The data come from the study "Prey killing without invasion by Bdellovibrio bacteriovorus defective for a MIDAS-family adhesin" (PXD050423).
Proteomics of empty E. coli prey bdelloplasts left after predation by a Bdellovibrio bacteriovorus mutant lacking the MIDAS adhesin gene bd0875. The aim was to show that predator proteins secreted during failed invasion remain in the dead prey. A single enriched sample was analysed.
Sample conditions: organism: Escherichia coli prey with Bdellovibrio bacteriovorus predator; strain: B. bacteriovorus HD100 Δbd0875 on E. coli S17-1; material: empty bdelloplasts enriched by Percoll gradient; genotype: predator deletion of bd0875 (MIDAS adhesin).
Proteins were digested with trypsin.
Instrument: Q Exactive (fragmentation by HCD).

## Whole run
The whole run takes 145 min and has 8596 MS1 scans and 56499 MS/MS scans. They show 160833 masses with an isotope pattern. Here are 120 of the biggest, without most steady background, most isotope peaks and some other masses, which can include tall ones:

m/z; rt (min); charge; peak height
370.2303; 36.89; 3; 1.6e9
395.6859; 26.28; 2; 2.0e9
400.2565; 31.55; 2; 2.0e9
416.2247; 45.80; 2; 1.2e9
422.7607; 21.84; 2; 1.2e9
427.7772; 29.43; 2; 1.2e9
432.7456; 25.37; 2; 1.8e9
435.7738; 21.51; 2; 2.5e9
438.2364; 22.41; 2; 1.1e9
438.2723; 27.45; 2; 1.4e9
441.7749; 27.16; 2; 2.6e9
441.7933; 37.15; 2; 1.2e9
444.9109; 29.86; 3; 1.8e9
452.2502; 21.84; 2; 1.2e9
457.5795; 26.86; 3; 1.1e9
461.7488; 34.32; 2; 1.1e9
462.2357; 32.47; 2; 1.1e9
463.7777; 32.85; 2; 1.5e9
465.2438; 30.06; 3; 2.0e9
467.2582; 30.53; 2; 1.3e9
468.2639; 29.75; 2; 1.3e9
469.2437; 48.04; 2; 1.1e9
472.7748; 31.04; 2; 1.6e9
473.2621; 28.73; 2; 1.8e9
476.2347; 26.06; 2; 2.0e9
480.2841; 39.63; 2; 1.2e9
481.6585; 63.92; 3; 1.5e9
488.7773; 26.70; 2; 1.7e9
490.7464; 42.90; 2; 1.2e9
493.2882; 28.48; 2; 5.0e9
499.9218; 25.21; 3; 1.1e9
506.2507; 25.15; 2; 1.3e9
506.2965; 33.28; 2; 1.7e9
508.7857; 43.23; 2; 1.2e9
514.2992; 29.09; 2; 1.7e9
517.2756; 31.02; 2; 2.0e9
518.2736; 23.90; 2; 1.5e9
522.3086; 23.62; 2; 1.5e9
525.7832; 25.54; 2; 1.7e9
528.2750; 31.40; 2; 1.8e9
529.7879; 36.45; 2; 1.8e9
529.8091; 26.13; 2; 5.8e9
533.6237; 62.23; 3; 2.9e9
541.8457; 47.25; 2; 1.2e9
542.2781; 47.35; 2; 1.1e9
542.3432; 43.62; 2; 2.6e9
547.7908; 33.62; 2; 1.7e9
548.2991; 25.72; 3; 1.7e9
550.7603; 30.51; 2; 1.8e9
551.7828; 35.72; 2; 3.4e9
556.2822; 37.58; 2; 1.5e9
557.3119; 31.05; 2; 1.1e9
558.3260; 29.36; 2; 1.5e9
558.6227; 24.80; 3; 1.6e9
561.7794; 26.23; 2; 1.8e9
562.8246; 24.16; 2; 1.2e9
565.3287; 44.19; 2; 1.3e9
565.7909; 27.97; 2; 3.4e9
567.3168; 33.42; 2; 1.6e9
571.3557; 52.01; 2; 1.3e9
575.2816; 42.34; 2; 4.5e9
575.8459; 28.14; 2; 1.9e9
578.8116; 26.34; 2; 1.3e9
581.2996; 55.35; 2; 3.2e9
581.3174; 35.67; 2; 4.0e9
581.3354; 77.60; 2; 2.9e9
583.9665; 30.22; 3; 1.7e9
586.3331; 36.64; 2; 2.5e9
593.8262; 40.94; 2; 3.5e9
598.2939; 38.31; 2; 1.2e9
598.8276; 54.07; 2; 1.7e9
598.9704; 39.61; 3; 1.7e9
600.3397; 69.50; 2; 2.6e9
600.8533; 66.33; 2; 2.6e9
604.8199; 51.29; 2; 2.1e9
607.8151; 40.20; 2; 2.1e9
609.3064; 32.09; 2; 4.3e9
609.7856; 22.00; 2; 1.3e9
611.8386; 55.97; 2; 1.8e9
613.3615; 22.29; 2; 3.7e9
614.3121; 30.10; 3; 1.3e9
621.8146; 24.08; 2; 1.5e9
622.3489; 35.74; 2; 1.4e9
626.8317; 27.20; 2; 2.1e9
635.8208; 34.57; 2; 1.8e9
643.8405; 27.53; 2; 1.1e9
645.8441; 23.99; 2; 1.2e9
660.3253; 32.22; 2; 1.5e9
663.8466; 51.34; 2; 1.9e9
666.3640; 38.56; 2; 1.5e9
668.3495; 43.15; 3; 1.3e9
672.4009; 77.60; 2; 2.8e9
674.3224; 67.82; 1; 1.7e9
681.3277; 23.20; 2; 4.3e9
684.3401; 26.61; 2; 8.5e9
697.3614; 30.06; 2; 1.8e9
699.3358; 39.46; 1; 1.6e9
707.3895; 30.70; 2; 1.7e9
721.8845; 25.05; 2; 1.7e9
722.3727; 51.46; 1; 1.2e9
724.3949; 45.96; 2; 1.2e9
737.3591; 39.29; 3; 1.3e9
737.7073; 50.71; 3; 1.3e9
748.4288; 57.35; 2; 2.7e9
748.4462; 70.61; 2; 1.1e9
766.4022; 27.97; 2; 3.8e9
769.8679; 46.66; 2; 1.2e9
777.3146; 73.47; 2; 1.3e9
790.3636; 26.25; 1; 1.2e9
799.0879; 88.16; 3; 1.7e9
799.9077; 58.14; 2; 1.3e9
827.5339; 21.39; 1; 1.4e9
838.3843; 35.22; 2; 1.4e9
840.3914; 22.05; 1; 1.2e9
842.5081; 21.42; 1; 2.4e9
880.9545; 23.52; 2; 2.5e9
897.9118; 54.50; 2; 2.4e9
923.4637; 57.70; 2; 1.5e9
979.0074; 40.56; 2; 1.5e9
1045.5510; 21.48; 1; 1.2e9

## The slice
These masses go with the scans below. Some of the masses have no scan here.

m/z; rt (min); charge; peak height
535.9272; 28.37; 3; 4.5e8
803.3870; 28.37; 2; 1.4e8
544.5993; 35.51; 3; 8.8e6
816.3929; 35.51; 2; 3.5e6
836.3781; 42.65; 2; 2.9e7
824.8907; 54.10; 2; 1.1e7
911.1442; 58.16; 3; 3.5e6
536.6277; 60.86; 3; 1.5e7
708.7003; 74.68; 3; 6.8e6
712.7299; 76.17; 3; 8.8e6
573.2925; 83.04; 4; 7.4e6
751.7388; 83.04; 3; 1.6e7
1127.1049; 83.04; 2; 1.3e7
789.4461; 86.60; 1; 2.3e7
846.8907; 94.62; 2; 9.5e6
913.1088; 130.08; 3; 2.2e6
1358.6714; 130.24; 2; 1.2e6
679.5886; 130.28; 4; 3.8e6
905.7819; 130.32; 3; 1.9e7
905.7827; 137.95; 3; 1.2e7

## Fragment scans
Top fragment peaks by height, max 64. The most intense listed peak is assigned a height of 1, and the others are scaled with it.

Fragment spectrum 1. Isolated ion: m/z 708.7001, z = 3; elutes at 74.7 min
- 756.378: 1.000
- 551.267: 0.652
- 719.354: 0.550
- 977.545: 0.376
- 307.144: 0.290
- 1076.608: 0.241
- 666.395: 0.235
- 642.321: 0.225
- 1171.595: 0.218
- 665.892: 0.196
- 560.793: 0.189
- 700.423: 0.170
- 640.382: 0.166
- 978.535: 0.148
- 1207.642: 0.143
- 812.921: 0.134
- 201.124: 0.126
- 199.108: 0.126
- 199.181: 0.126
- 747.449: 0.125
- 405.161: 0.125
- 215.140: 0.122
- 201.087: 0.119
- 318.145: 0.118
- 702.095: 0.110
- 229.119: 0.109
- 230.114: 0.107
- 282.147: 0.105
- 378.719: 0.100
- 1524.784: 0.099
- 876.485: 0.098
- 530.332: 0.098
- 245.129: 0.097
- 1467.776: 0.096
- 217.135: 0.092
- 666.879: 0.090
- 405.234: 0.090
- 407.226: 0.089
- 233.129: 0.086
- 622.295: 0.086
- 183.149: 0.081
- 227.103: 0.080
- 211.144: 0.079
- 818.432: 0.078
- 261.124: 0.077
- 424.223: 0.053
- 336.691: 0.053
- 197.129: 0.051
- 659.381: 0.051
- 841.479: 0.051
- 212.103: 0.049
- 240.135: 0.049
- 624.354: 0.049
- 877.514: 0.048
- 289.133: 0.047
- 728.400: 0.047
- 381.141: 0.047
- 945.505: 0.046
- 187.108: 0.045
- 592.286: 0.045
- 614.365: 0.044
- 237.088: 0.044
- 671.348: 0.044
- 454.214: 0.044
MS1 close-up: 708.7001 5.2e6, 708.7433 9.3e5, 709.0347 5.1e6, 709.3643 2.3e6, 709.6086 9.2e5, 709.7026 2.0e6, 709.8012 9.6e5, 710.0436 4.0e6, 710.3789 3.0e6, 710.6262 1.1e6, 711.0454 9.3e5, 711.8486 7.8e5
Peaks accounted for: 407.226 = y3, 659.381 = y5-NH3, 747.449 = y6, 876.485 = y7, 977.545 = y8, 1076.608 = y9, 1207.642 = y10, 1467.776 = y12, 1524.784 = y13
Match: GIGGSDLGPYMVTEALRPYK [0.90]

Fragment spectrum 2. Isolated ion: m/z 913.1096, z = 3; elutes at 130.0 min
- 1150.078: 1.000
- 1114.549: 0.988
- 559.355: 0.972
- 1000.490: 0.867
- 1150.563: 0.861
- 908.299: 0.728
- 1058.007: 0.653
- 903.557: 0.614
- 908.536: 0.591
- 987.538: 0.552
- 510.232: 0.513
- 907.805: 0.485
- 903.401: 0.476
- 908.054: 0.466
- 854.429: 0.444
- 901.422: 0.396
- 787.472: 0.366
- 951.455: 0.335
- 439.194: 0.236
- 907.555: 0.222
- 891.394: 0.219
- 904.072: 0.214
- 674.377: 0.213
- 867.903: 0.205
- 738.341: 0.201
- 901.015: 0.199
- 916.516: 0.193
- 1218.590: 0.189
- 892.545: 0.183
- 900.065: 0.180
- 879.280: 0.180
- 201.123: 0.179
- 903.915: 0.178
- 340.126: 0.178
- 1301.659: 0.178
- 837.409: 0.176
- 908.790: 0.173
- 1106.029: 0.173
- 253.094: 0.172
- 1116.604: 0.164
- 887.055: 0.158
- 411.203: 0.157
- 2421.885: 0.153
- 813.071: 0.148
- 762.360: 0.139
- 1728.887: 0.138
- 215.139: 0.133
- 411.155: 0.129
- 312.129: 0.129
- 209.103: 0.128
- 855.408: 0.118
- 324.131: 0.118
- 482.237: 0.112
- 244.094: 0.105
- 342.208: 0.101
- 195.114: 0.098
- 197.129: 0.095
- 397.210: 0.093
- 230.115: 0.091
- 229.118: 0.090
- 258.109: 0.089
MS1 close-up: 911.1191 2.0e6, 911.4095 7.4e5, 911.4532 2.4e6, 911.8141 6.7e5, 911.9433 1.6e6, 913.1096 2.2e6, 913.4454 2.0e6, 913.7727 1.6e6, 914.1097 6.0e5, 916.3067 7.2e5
Peaks accounted for: 201.123 = internal SI, 209.103 = internal HA, 229.118 = internal LD, 244.094 = internal NE, 253.094 = internal DH, 324.131 = internal DHA, 340.126 = internal SDH, 342.208 = y3-NH3, 439.194 = b4, 482.237 = a5, 510.232 = b5, 559.355 = y5, 674.377 = y6, 738.341 = b7, 762.360 = y14 2+, 787.472 = y7, 837.409 = b8, 901.422 = y16 2+, 916.516 = y8, 987.538 = y9, 1000.490 = y18 2+, 1058.007 = y19 2+, 1106.029 = y20-NH3 2+, 1114.549 = y20 2+, 1116.604 = y10, 1150.078 = y21 2+, 1218.590 = y22 2+, 1301.659 = y12
Match: VSDHALDVVMFAEANEAELDSILAR plus a sodium ion in place of a proton (+21.982 Da), site not determined [0.90]

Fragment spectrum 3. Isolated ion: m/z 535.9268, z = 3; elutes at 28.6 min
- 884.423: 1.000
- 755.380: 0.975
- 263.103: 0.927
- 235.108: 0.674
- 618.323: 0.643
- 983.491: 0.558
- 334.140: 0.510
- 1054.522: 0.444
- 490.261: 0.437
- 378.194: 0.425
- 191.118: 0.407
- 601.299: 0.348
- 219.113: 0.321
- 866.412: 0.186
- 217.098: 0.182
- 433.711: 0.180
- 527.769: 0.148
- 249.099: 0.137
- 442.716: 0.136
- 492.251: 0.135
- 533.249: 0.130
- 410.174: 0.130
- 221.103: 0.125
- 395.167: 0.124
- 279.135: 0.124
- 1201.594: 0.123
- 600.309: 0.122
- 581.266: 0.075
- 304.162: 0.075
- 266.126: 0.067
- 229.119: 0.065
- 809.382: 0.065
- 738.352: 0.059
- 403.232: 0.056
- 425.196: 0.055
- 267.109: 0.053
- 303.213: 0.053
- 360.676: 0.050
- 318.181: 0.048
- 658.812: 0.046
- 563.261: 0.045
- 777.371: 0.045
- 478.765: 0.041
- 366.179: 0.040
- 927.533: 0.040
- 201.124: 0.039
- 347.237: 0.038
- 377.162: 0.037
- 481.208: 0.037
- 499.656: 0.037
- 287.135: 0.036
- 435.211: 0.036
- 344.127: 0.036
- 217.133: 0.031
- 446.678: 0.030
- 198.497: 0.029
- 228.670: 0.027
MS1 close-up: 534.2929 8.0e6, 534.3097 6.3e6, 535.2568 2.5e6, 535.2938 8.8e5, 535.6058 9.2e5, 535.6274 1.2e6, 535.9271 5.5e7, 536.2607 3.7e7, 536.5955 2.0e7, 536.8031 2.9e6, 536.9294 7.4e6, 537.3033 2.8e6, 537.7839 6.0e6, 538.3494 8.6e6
Peaks accounted for: 191.118 = internal AF-CO, 201.124 = internal VE-CO, 219.113 = internal AF, 229.119 = internal VE, 235.108 = internal FD-CO, 249.099 = internal EH-H2O, 263.103 = internal FD, 266.126 = internal HQ, 267.109 = internal EH, 287.135 = y2-NH3, 304.162 = y2, 318.181 = internal FAV, 334.140 = internal AFD, 366.179 = internal VEH, 378.194 = y6 2+, 395.167 = internal EHQ, 403.232 = y3, 410.174 = internal FDF, 433.711 = y7-H2O 2+, 442.716 = y7 2+, 481.208 = internal AFDF, 490.261 = y4, 492.251 = y8 2+, 527.769 = y9 2+, 600.309 = y5-H2O, 601.299 = y10 2+, 618.323 = y5, 658.812 = y11 2+, 738.352 = y6-NH3, 755.380 = y6, 866.412 = y7-H2O, 884.423 = y7, 983.491 = y8, 1054.522 = y9, 1201.594 = y10
Match: AAFDFAVEHQSVER [0.99]

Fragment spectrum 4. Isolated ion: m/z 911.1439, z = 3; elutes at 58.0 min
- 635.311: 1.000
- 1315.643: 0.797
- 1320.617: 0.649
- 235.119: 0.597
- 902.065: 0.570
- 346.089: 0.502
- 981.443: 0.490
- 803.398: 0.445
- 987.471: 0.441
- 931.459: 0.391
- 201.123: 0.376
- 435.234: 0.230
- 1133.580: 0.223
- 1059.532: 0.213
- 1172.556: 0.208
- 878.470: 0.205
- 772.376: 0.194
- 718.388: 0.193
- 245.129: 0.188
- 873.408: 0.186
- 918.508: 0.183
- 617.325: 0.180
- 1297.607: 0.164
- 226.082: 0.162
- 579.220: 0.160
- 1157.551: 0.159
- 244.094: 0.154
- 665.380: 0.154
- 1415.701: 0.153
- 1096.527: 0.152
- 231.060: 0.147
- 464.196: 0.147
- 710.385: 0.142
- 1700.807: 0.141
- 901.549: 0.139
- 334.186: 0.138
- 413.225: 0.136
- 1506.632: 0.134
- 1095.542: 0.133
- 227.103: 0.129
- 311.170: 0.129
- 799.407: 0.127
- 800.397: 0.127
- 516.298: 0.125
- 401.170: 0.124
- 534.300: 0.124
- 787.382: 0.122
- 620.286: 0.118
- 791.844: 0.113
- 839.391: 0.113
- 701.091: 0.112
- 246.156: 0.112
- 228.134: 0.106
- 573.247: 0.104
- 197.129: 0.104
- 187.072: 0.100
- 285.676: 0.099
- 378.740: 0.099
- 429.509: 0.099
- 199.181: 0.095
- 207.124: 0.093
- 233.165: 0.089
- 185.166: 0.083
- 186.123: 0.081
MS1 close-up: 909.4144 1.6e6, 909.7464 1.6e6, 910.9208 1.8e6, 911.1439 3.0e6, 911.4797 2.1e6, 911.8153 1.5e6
Peaks accounted for: 201.123 = b2, 228.134 = internal LGG, 246.156 = y2, 334.186 = internal PHV, 435.234 = b4, 516.298 = b10 2+, 534.300 = b5, 635.311 = y5, 772.376 = y6, 873.408 = y7, 918.508 = b9, 987.471 = y8, 1157.551 = y10, 1297.607 = y12-H2O, 1315.643 = y12, 1700.807 = y17
Match: SLPHVAELALGGTAVGTGLNTHPEYAR [0.90]

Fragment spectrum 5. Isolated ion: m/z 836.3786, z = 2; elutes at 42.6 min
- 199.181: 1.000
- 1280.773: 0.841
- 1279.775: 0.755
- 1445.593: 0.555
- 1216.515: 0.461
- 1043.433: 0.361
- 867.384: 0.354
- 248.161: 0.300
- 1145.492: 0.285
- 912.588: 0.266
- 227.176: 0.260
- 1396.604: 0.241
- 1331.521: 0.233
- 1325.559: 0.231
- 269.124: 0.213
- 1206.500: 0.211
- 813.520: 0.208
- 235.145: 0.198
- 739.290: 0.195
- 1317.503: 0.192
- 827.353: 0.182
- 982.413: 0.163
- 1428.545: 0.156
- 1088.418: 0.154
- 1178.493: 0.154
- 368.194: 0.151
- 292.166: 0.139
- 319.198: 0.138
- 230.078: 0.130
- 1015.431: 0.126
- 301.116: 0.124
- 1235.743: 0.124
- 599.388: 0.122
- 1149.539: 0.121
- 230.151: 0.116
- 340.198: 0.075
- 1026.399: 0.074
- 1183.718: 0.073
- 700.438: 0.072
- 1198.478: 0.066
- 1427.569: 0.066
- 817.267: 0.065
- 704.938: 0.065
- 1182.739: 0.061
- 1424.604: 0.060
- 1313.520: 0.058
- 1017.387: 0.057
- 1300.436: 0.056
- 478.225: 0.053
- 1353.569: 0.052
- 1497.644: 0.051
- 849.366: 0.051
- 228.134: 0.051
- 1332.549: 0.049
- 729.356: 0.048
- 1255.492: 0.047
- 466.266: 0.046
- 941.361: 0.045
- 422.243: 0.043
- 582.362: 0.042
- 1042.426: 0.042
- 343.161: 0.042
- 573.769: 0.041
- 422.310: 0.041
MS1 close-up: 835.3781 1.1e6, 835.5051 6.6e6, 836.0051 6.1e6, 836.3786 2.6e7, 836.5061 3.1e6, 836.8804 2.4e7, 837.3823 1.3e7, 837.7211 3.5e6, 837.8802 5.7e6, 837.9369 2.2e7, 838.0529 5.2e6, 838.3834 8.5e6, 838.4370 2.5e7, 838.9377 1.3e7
Peaks accounted for: 199.181 = a2, 227.176 = b2, 228.134 = internal IN, 230.078 = internal ND, 230.151 = y2-H2O, 248.161 = y2, 301.116 = internal NDA, 319.198 = y3, 343.161 = internal IND, 466.266 = y4, 849.366 = y7-H2O, 867.384 = y7, 982.413 = y8, 1015.431 = a9, 1026.399 = b9-NH3, 1043.433 = b9, 1145.492 = y9, 1178.493 = a10, 1206.500 = b10, 1216.515 = y10, 1313.520 = y11-H2O, 1331.521 = y11, 1353.569 = b11, 1396.604 = a12, 1424.604 = b12, 1427.569 = y12-H2O, 1428.545 = y12-NH3, 1445.593 = y12
Match: LINDAYDSEYFATK and a sodium ion in place of a proton (+21.982 Da), position not fixed by the fragments [0.90]

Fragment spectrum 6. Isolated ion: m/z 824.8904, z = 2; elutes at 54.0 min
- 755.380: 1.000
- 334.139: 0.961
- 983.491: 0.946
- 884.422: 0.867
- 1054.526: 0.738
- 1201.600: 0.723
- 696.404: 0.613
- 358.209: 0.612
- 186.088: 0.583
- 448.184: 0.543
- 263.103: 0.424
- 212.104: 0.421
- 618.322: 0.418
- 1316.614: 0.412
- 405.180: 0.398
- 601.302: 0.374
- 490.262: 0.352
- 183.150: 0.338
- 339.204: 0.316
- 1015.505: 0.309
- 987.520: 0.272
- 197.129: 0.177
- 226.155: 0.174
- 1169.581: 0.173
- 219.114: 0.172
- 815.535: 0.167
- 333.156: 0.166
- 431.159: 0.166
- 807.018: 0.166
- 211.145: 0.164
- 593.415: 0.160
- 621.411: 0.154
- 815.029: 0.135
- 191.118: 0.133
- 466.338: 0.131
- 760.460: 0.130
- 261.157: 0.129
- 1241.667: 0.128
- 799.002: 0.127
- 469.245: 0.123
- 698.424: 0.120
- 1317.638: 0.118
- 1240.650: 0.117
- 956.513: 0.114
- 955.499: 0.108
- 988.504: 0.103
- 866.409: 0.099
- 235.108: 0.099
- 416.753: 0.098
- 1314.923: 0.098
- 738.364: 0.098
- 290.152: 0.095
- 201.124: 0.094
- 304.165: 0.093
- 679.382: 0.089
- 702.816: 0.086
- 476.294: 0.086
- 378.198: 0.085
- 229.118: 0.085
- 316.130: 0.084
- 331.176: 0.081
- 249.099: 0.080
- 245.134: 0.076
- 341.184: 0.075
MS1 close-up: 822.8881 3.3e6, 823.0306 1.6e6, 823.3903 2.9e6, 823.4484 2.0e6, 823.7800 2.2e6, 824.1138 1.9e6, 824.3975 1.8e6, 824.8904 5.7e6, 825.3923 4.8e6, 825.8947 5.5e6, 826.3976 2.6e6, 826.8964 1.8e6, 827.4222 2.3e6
Compared with scan 3, the neutral mass is about 43.01 Da heavier. The peaks in common include scan 3's y4, y5, y6, y7, y8, y9, y10 and y10 2+.
Peaks accounted for: 186.088 = b2, 191.118 = internal AF-CO, 201.124 = internal VE-CO, 219.114 = internal AF, 229.118 = internal VE, 235.108 = internal FD-CO, 263.103 = internal FD, 304.165 = y2, 333.156 = b3, 334.139 = internal AFD, 448.184 = b4, 490.262 = y4, 601.302 = y10 2+, 618.322 = y5, 755.380 = y6, 866.409 = y7-H2O, 884.422 = y7, 983.491 = y8, 1054.526 = y9, 1201.600 = y10, 1316.614 = y11
Match: (carb)-AAFDFAVEHQSVER [0.85]

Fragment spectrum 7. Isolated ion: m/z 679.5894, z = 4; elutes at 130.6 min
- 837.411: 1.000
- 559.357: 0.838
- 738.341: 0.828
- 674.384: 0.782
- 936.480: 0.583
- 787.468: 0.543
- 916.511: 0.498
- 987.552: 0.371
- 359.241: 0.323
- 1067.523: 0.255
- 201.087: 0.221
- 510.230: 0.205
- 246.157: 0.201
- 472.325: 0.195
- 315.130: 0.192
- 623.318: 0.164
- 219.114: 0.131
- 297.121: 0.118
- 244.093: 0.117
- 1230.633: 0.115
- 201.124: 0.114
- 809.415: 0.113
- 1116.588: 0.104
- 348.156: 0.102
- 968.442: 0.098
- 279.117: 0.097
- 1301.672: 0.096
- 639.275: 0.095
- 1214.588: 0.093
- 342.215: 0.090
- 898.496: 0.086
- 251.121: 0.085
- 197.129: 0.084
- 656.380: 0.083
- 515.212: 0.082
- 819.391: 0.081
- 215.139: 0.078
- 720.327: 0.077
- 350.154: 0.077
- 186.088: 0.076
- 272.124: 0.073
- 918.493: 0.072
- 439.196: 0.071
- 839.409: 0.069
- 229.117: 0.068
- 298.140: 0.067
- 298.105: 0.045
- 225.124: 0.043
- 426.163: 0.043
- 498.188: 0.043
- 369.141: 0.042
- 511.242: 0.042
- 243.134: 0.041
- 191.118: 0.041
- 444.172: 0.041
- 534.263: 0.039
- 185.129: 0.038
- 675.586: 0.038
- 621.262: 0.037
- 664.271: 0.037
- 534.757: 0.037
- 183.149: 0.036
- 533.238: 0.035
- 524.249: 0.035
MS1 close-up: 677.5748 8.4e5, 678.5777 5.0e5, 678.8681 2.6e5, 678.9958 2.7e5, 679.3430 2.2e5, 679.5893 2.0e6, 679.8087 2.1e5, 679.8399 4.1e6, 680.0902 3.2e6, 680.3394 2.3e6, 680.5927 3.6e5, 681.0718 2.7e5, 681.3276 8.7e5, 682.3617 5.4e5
Against scan 2, the neutral mass is about 21.98 Da lighter. Recurring here: that scan's b8, y5, y6, y7, y8, y9, y10 and y12.
Peaks accounted for: 185.129 = internal AL, 186.088 = internal AN, 191.118 = internal FA-CO, 201.087 = internal AE, 201.124 = internal SI, 215.139 = internal EL-CO, 219.114 = internal FA, 225.124 = internal EL-H2O, 229.117 = internal LD, 243.134 = internal EL, 244.093 = internal NE, 246.157 = y2, 251.121 = internal MF-CO, 272.124 = internal AEA, 279.117 = internal MF, 297.121 = internal EAN-H2O, 315.130 = internal EAN, 342.215 = y3-NH3, 348.156 = internal FAE, 350.154 = internal MFA, 359.241 = y3, 439.196 = b4, 444.172 = internal EANE, 472.325 = y4, 510.230 = b5, 534.263 = b10 2+, 559.357 = y5, 623.318 = b6, 656.380 = y6-H2O, 674.384 = y6, 720.327 = b7-H2O, 738.341 = b7, 787.468 = y7, 809.415 = a8, 837.411 = b8, 898.496 = y8-H2O, 916.511 = y8, 936.480 = b9, 987.552 = y9, 1067.523 = b10, 1116.588 = y10, 1214.588 = b11, 1230.633 = y11, 1301.672 = y12
Match: VSDHALDVVMFAEANEAELDSILAR [0.99]

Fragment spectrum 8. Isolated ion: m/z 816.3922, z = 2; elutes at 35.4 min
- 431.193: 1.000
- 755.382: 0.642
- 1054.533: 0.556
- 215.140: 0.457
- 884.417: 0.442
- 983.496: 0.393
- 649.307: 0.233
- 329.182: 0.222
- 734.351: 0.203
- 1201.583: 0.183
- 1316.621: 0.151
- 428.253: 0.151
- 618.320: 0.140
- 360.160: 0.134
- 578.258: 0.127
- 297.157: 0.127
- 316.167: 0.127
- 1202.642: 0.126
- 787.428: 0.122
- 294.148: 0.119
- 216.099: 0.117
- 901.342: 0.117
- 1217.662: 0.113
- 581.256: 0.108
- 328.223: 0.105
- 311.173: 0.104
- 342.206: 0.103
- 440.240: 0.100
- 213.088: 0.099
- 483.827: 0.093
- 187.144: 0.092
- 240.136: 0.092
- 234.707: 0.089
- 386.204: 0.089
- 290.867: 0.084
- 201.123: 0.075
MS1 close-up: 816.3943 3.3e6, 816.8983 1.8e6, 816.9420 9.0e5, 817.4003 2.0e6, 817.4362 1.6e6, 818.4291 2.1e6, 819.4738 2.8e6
Compared with scan 3, this peptide measures about 26.01 Da heavier. Recurring here: that scan's y5, y6, y7, y8, y9 and y10.
Peaks accounted for: 216.099 = internal QS, 316.167 = b3, 386.204 = y3-NH3, 431.193 = b4, 578.258 = b5, 618.320 = y5, 649.307 = b6, 755.382 = y6, 884.417 = y7, 983.496 = y8, 1054.533 = y9, 1201.583 = y10, 1316.621 = y11
Match: (+26)-AAFDFAVEHQSVER [0.90]

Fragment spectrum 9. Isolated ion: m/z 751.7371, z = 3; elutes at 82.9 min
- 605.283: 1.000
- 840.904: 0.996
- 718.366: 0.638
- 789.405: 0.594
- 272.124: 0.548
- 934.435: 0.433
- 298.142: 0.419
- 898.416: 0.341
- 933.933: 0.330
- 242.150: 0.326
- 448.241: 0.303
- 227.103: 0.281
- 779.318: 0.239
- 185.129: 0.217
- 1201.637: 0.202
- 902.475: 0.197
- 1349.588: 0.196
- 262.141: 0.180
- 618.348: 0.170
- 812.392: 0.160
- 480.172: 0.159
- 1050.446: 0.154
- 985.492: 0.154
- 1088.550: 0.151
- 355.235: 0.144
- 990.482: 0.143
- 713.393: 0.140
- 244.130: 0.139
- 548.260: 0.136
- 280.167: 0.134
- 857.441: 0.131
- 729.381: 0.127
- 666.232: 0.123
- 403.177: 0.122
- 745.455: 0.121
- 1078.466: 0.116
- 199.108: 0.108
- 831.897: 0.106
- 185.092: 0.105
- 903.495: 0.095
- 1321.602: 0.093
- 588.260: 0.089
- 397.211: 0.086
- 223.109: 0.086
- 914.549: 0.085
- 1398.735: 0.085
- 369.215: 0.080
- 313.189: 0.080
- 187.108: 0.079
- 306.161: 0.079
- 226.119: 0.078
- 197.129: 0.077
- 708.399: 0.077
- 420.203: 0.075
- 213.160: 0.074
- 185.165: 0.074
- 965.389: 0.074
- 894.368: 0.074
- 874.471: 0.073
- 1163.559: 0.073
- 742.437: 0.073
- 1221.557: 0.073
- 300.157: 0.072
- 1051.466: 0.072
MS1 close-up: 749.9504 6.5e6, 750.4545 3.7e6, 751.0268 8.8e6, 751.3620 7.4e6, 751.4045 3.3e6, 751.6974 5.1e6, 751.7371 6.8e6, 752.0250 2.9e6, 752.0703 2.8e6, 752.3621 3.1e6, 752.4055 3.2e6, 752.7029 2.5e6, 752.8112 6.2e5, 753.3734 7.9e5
Peaks accounted for: 242.150 = b2, 244.130 = y2-H2O, 262.141 = y2, 355.235 = b3, 448.241 = y4, 618.348 = y6, 729.381 = y7-NH3, 857.441 = y8-NH3, 874.471 = y8, 985.492 = y9-NH3, 1398.735 = y13
Match: LQLAMPSLPEAVQQQGISVDK at M+1 [0.90]

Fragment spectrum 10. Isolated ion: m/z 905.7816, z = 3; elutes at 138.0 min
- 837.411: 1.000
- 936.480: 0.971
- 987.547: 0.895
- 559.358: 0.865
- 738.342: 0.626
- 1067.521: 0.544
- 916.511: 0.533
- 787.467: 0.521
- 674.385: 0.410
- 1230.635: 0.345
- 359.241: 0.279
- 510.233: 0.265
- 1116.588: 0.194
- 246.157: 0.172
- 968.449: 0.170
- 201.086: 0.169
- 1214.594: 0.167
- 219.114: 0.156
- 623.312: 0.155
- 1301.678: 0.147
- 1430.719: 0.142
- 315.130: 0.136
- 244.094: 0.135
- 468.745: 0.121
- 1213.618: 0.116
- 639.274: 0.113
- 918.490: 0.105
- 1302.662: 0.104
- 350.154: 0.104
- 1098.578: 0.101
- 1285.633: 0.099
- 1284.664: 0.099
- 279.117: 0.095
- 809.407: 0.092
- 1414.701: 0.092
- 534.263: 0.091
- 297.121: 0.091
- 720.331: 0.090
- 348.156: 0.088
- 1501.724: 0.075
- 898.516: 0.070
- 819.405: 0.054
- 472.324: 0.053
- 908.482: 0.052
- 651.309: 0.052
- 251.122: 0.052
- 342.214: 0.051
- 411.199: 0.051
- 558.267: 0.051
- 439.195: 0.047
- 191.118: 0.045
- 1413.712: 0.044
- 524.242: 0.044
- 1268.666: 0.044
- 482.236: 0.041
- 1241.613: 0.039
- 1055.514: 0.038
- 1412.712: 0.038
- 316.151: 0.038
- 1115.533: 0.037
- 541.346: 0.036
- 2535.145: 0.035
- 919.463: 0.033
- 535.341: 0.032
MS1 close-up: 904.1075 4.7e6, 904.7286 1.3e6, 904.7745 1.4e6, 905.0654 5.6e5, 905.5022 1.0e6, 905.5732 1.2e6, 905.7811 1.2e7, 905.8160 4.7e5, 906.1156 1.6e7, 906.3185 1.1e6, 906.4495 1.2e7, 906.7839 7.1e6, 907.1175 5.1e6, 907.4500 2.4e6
Same neutral mass as scan 7, in a different charge state, but 7 min later. Recurring here: that scan's y5, y6, y7, y8, y9, y10, y11 and y12.
Peaks accounted for: 191.118 = internal FA-CO, 201.086 = internal AE, 219.114 = internal FA, 244.094 = internal NE, 246.157 = y2, 251.122 = internal MF-CO, 279.117 = internal MF, 297.121 = internal EAN-H2O, 315.130 = internal EAN, 316.151 = internal LDS, 342.214 = y3-NH3, 348.156 = internal FAE, 350.154 = internal MFA, 359.241 = y3, 411.199 = a4, 439.195 = b4, 468.745 = b9 2+, 472.324 = y4, 482.236 = a5, 510.233 = b5, 534.263 = b10 2+, 541.346 = y5-H2O, 559.358 = y5, 623.312 = b6, 674.385 = y6, 720.331 = b7-H2O, 738.342 = b7, 787.467 = y7, 819.405 = b8-H2O, 837.411 = b8, 908.482 = a9, 916.511 = y8, 936.480 = b9, 987.547 = y9, 1067.521 = b10, 1098.578 = y10-H2O, 1116.588 = y10, 1213.618 = y11-NH3, 1214.594 = b11, 1230.635 = y11, 1285.633 = b12, 1301.678 = y12, 1412.712 = y13-H2O, 1413.712 = y13-H2O isotope, 1430.719 = y13
Match: VSDHALDVVMFAEANEAELDSILAR [0.99]

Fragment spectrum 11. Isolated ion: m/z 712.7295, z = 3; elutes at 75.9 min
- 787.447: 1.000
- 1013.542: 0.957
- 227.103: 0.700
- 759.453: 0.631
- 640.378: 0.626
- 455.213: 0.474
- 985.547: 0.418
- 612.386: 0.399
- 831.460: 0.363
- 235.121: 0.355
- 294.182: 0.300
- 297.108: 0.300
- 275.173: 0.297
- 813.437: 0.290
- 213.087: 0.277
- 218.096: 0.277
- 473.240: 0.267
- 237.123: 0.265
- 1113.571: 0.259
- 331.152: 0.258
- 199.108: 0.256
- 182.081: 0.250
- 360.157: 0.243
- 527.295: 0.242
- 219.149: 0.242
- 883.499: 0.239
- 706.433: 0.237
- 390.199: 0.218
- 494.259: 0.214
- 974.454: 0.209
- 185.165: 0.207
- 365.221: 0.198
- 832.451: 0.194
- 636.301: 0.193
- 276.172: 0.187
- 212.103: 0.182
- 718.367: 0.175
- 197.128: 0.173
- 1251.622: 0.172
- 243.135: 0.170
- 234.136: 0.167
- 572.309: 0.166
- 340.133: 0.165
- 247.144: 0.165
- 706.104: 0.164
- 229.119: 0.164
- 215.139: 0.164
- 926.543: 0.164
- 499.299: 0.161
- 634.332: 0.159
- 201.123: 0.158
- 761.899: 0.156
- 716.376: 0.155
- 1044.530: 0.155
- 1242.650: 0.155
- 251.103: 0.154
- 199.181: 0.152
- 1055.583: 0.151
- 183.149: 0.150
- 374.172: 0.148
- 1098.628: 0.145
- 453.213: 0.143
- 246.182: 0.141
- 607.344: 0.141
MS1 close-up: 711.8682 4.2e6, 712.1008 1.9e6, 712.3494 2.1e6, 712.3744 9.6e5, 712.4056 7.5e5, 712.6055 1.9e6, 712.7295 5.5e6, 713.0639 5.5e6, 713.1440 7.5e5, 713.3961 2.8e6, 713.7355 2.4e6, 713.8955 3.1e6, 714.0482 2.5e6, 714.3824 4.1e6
Peaks accounted for: 235.121 = b2, 246.182 = y2, 331.152 = b3-H2O, 634.332 = b12 2+, 718.367 = b7, 813.437 = b8-H2O, 831.460 = b8, 832.451 = b15 2+, 926.543 = y8, 1055.583 = y9
Match: HPNQALGLHLEGPWLNLVK [0.70]; or HPNQALGLHLEGPWLNIVK [0.15]

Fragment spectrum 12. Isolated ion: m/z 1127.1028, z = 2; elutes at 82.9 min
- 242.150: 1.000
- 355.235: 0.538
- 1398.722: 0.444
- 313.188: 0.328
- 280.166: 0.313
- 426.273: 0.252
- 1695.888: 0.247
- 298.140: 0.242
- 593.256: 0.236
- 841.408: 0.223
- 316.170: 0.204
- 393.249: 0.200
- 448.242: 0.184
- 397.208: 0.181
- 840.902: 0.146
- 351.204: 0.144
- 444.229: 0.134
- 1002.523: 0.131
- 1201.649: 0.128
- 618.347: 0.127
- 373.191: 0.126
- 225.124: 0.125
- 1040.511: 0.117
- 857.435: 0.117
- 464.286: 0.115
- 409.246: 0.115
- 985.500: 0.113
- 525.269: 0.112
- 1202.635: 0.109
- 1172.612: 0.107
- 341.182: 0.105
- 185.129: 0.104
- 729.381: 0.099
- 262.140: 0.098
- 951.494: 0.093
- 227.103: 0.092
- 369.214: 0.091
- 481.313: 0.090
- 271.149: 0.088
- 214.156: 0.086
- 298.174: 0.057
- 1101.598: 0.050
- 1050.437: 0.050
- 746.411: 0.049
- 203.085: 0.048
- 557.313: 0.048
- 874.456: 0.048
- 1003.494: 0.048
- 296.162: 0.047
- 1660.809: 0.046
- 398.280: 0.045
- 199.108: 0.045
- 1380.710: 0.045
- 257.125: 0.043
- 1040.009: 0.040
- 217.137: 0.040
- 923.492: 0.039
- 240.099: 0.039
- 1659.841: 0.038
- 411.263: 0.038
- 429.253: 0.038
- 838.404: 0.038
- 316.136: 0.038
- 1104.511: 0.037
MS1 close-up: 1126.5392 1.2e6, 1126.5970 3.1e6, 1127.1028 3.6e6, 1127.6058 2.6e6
Peaks accounted for: 185.129 = internal LA, 199.108 = internal PE-CO, 203.085 = internal AM, 214.156 = a2, 225.124 = b2-NH3, 227.103 = internal PE, 242.150 = b2, 257.125 = internal QQ, 262.140 = y2, 298.140 = internal PEA, 313.188 = internal QLA, 316.170 = internal LAM, 355.235 = b3, 397.208 = internal PEAV, 398.280 = a4, 409.246 = b4-NH3, 426.273 = b4, 444.229 = internal QLAM, 448.242 = y4, 525.269 = internal PEAVQ, 557.313 = b5, 618.347 = y6, 729.381 = y7-NH3, 746.411 = y7, 857.435 = y8-NH3, 874.456 = y8, 985.500 = y9-NH3, 1002.523 = y9, 1101.598 = y10, 1380.710 = y13-H2O, 1398.722 = y13, 1695.888 = y16
Match: LQLAMPSLPEAVQQQGISVDK at M+1 [0.99]

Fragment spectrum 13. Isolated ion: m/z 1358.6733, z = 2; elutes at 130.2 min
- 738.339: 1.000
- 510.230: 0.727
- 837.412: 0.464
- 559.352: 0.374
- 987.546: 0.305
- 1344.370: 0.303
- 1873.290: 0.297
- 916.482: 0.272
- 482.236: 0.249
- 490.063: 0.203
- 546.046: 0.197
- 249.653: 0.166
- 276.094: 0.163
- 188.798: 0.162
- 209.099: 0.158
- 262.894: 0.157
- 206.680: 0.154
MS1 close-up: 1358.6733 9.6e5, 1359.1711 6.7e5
Peaks accounted for: 482.236 = a5, 510.230 = b5, 559.352 = y5, 738.339 = b7, 837.412 = b8, 987.546 = y9
Match: VSDHALDVVMFAEANEAELDSILAR at M+1 [0.60]

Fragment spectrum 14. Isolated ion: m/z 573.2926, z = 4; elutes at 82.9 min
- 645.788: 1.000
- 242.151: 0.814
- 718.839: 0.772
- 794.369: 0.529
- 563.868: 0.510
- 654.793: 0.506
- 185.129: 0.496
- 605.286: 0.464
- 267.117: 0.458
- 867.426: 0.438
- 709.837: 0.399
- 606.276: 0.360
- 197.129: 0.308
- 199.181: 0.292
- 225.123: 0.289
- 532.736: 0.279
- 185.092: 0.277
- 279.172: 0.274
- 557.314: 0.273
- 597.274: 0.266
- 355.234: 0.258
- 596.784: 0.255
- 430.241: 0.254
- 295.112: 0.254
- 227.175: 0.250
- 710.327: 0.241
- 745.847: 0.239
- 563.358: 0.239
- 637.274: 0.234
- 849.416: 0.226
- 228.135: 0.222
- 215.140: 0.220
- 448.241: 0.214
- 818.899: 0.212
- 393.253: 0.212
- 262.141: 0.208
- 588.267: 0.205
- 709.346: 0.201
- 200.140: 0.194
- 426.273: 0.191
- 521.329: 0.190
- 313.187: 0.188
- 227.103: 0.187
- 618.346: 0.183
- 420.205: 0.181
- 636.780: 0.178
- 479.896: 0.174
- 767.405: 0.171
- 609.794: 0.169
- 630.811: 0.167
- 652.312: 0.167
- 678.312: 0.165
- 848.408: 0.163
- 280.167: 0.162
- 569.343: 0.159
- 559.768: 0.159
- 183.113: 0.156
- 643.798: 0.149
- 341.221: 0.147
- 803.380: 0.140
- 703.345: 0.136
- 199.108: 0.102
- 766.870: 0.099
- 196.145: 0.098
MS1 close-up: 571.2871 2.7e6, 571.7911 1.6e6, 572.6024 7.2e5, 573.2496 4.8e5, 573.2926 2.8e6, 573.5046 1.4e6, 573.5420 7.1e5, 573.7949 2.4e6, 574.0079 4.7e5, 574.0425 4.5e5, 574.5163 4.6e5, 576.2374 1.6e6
Peaks accounted for: 225.123 = b2-NH3, 242.151 = b2, 262.141 = y2, 313.187 = internal QLA, 355.234 = b3, 426.273 = b4, 448.241 = y4, 557.314 = b5, 618.346 = y6, 709.837 = y13-H2O 2+, 710.327 = y13-NH3 2+, 718.839 = y13 2+, 766.870 = y14-NH3 2+, 818.899 = y15 2+, 867.426 = y16 2+
Match: LQLAMPSLPEAVQQQGISVDK, carrying a calcium ion in place of two protons (+37.947 Da) at an undetermined site [0.40]

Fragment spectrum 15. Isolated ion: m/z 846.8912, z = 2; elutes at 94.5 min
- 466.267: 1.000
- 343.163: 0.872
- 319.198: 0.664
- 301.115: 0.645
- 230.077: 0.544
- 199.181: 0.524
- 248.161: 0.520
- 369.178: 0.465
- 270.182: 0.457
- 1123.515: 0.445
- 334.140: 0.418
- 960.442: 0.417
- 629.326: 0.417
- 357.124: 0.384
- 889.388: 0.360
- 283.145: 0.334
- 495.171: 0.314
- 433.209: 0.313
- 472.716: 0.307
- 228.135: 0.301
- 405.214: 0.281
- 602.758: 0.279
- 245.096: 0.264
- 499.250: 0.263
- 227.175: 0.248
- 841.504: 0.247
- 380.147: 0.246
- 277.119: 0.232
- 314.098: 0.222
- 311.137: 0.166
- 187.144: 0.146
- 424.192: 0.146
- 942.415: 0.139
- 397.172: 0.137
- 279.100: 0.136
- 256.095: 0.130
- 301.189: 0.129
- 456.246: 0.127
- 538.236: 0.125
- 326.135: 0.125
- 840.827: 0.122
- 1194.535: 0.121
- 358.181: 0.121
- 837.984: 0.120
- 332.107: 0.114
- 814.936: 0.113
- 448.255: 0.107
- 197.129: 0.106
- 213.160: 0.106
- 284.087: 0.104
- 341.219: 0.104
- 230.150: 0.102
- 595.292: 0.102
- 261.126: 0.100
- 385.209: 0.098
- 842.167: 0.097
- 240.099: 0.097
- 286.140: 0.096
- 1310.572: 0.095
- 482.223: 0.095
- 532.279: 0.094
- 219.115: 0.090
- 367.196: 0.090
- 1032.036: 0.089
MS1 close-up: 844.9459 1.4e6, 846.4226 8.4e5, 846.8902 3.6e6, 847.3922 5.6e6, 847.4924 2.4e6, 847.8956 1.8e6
Against scan 5, the neutral mass is about 21.03 Da heavier. Recurring here: scan 5's y2, y3 and y4.
Peaks accounted for: 230.150 = y2-H2O, 248.161 = y2, 270.182 = b2, 301.115 = internal NDA, 301.189 = y3-H2O, 319.198 = y3, 343.163 = internal IND, 367.196 = b3-NH3, 380.147 = internal SEY, 448.255 = y4-H2O, 466.267 = y4, 482.223 = b4-NH3, 495.171 = internal YDSE, 499.250 = b4, 629.326 = y5, 942.415 = y8-H2O, 960.442 = y8, 1194.535 = y10
Match: (carb)-LINDAYDSEYFATK [0.55]

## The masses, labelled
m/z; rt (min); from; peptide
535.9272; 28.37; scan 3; AAFDFAVEHQSVER
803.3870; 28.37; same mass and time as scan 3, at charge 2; AAFDFAVEHQSVER
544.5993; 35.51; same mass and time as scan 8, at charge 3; (+26)-AAFDFAVEHQSVER
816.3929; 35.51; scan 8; (+26)-AAFDFAVEHQSVER
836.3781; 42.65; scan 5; LINDAYDSEYFATK with a sodium ion in place of a proton (+21.982 Da) (unlocalised)
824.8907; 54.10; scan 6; (carb)-AAFDFAVEHQSVER
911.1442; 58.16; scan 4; SLPHVAELALGGTAVGTGLNTHPEYAR
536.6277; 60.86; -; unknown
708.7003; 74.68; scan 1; GIGGSDLGPYMVTEALRPYK
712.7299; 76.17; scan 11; HPNQALGLHLEGPWLNLVK (I or L uncertain)
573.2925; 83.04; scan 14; LQLAMPSLPEAVQQQGISVDK with a calcium ion in place of two protons (+37.947 Da); the site is not settled (only a guess)
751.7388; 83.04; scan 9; LQLAMPSLPEAVQQQGISVDK at M+1
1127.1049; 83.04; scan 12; LQLAMPSLPEAVQQQGISVDK at M+1
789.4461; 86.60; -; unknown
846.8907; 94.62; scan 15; (carb)-LINDAYDSEYFATK (uncertain)
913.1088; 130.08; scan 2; VSDHALDVVMFAEANEAELDSILAR plus a sodium ion in place of a proton (+21.982 Da), site not determined
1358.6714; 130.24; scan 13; VSDHALDVVMFAEANEAELDSILAR at M+1 (uncertain)
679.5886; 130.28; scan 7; VSDHALDVVMFAEANEAELDSILAR
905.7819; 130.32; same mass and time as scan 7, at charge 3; VSDHALDVVMFAEANEAELDSILAR
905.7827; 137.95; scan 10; VSDHALDVVMFAEANEAELDSILAR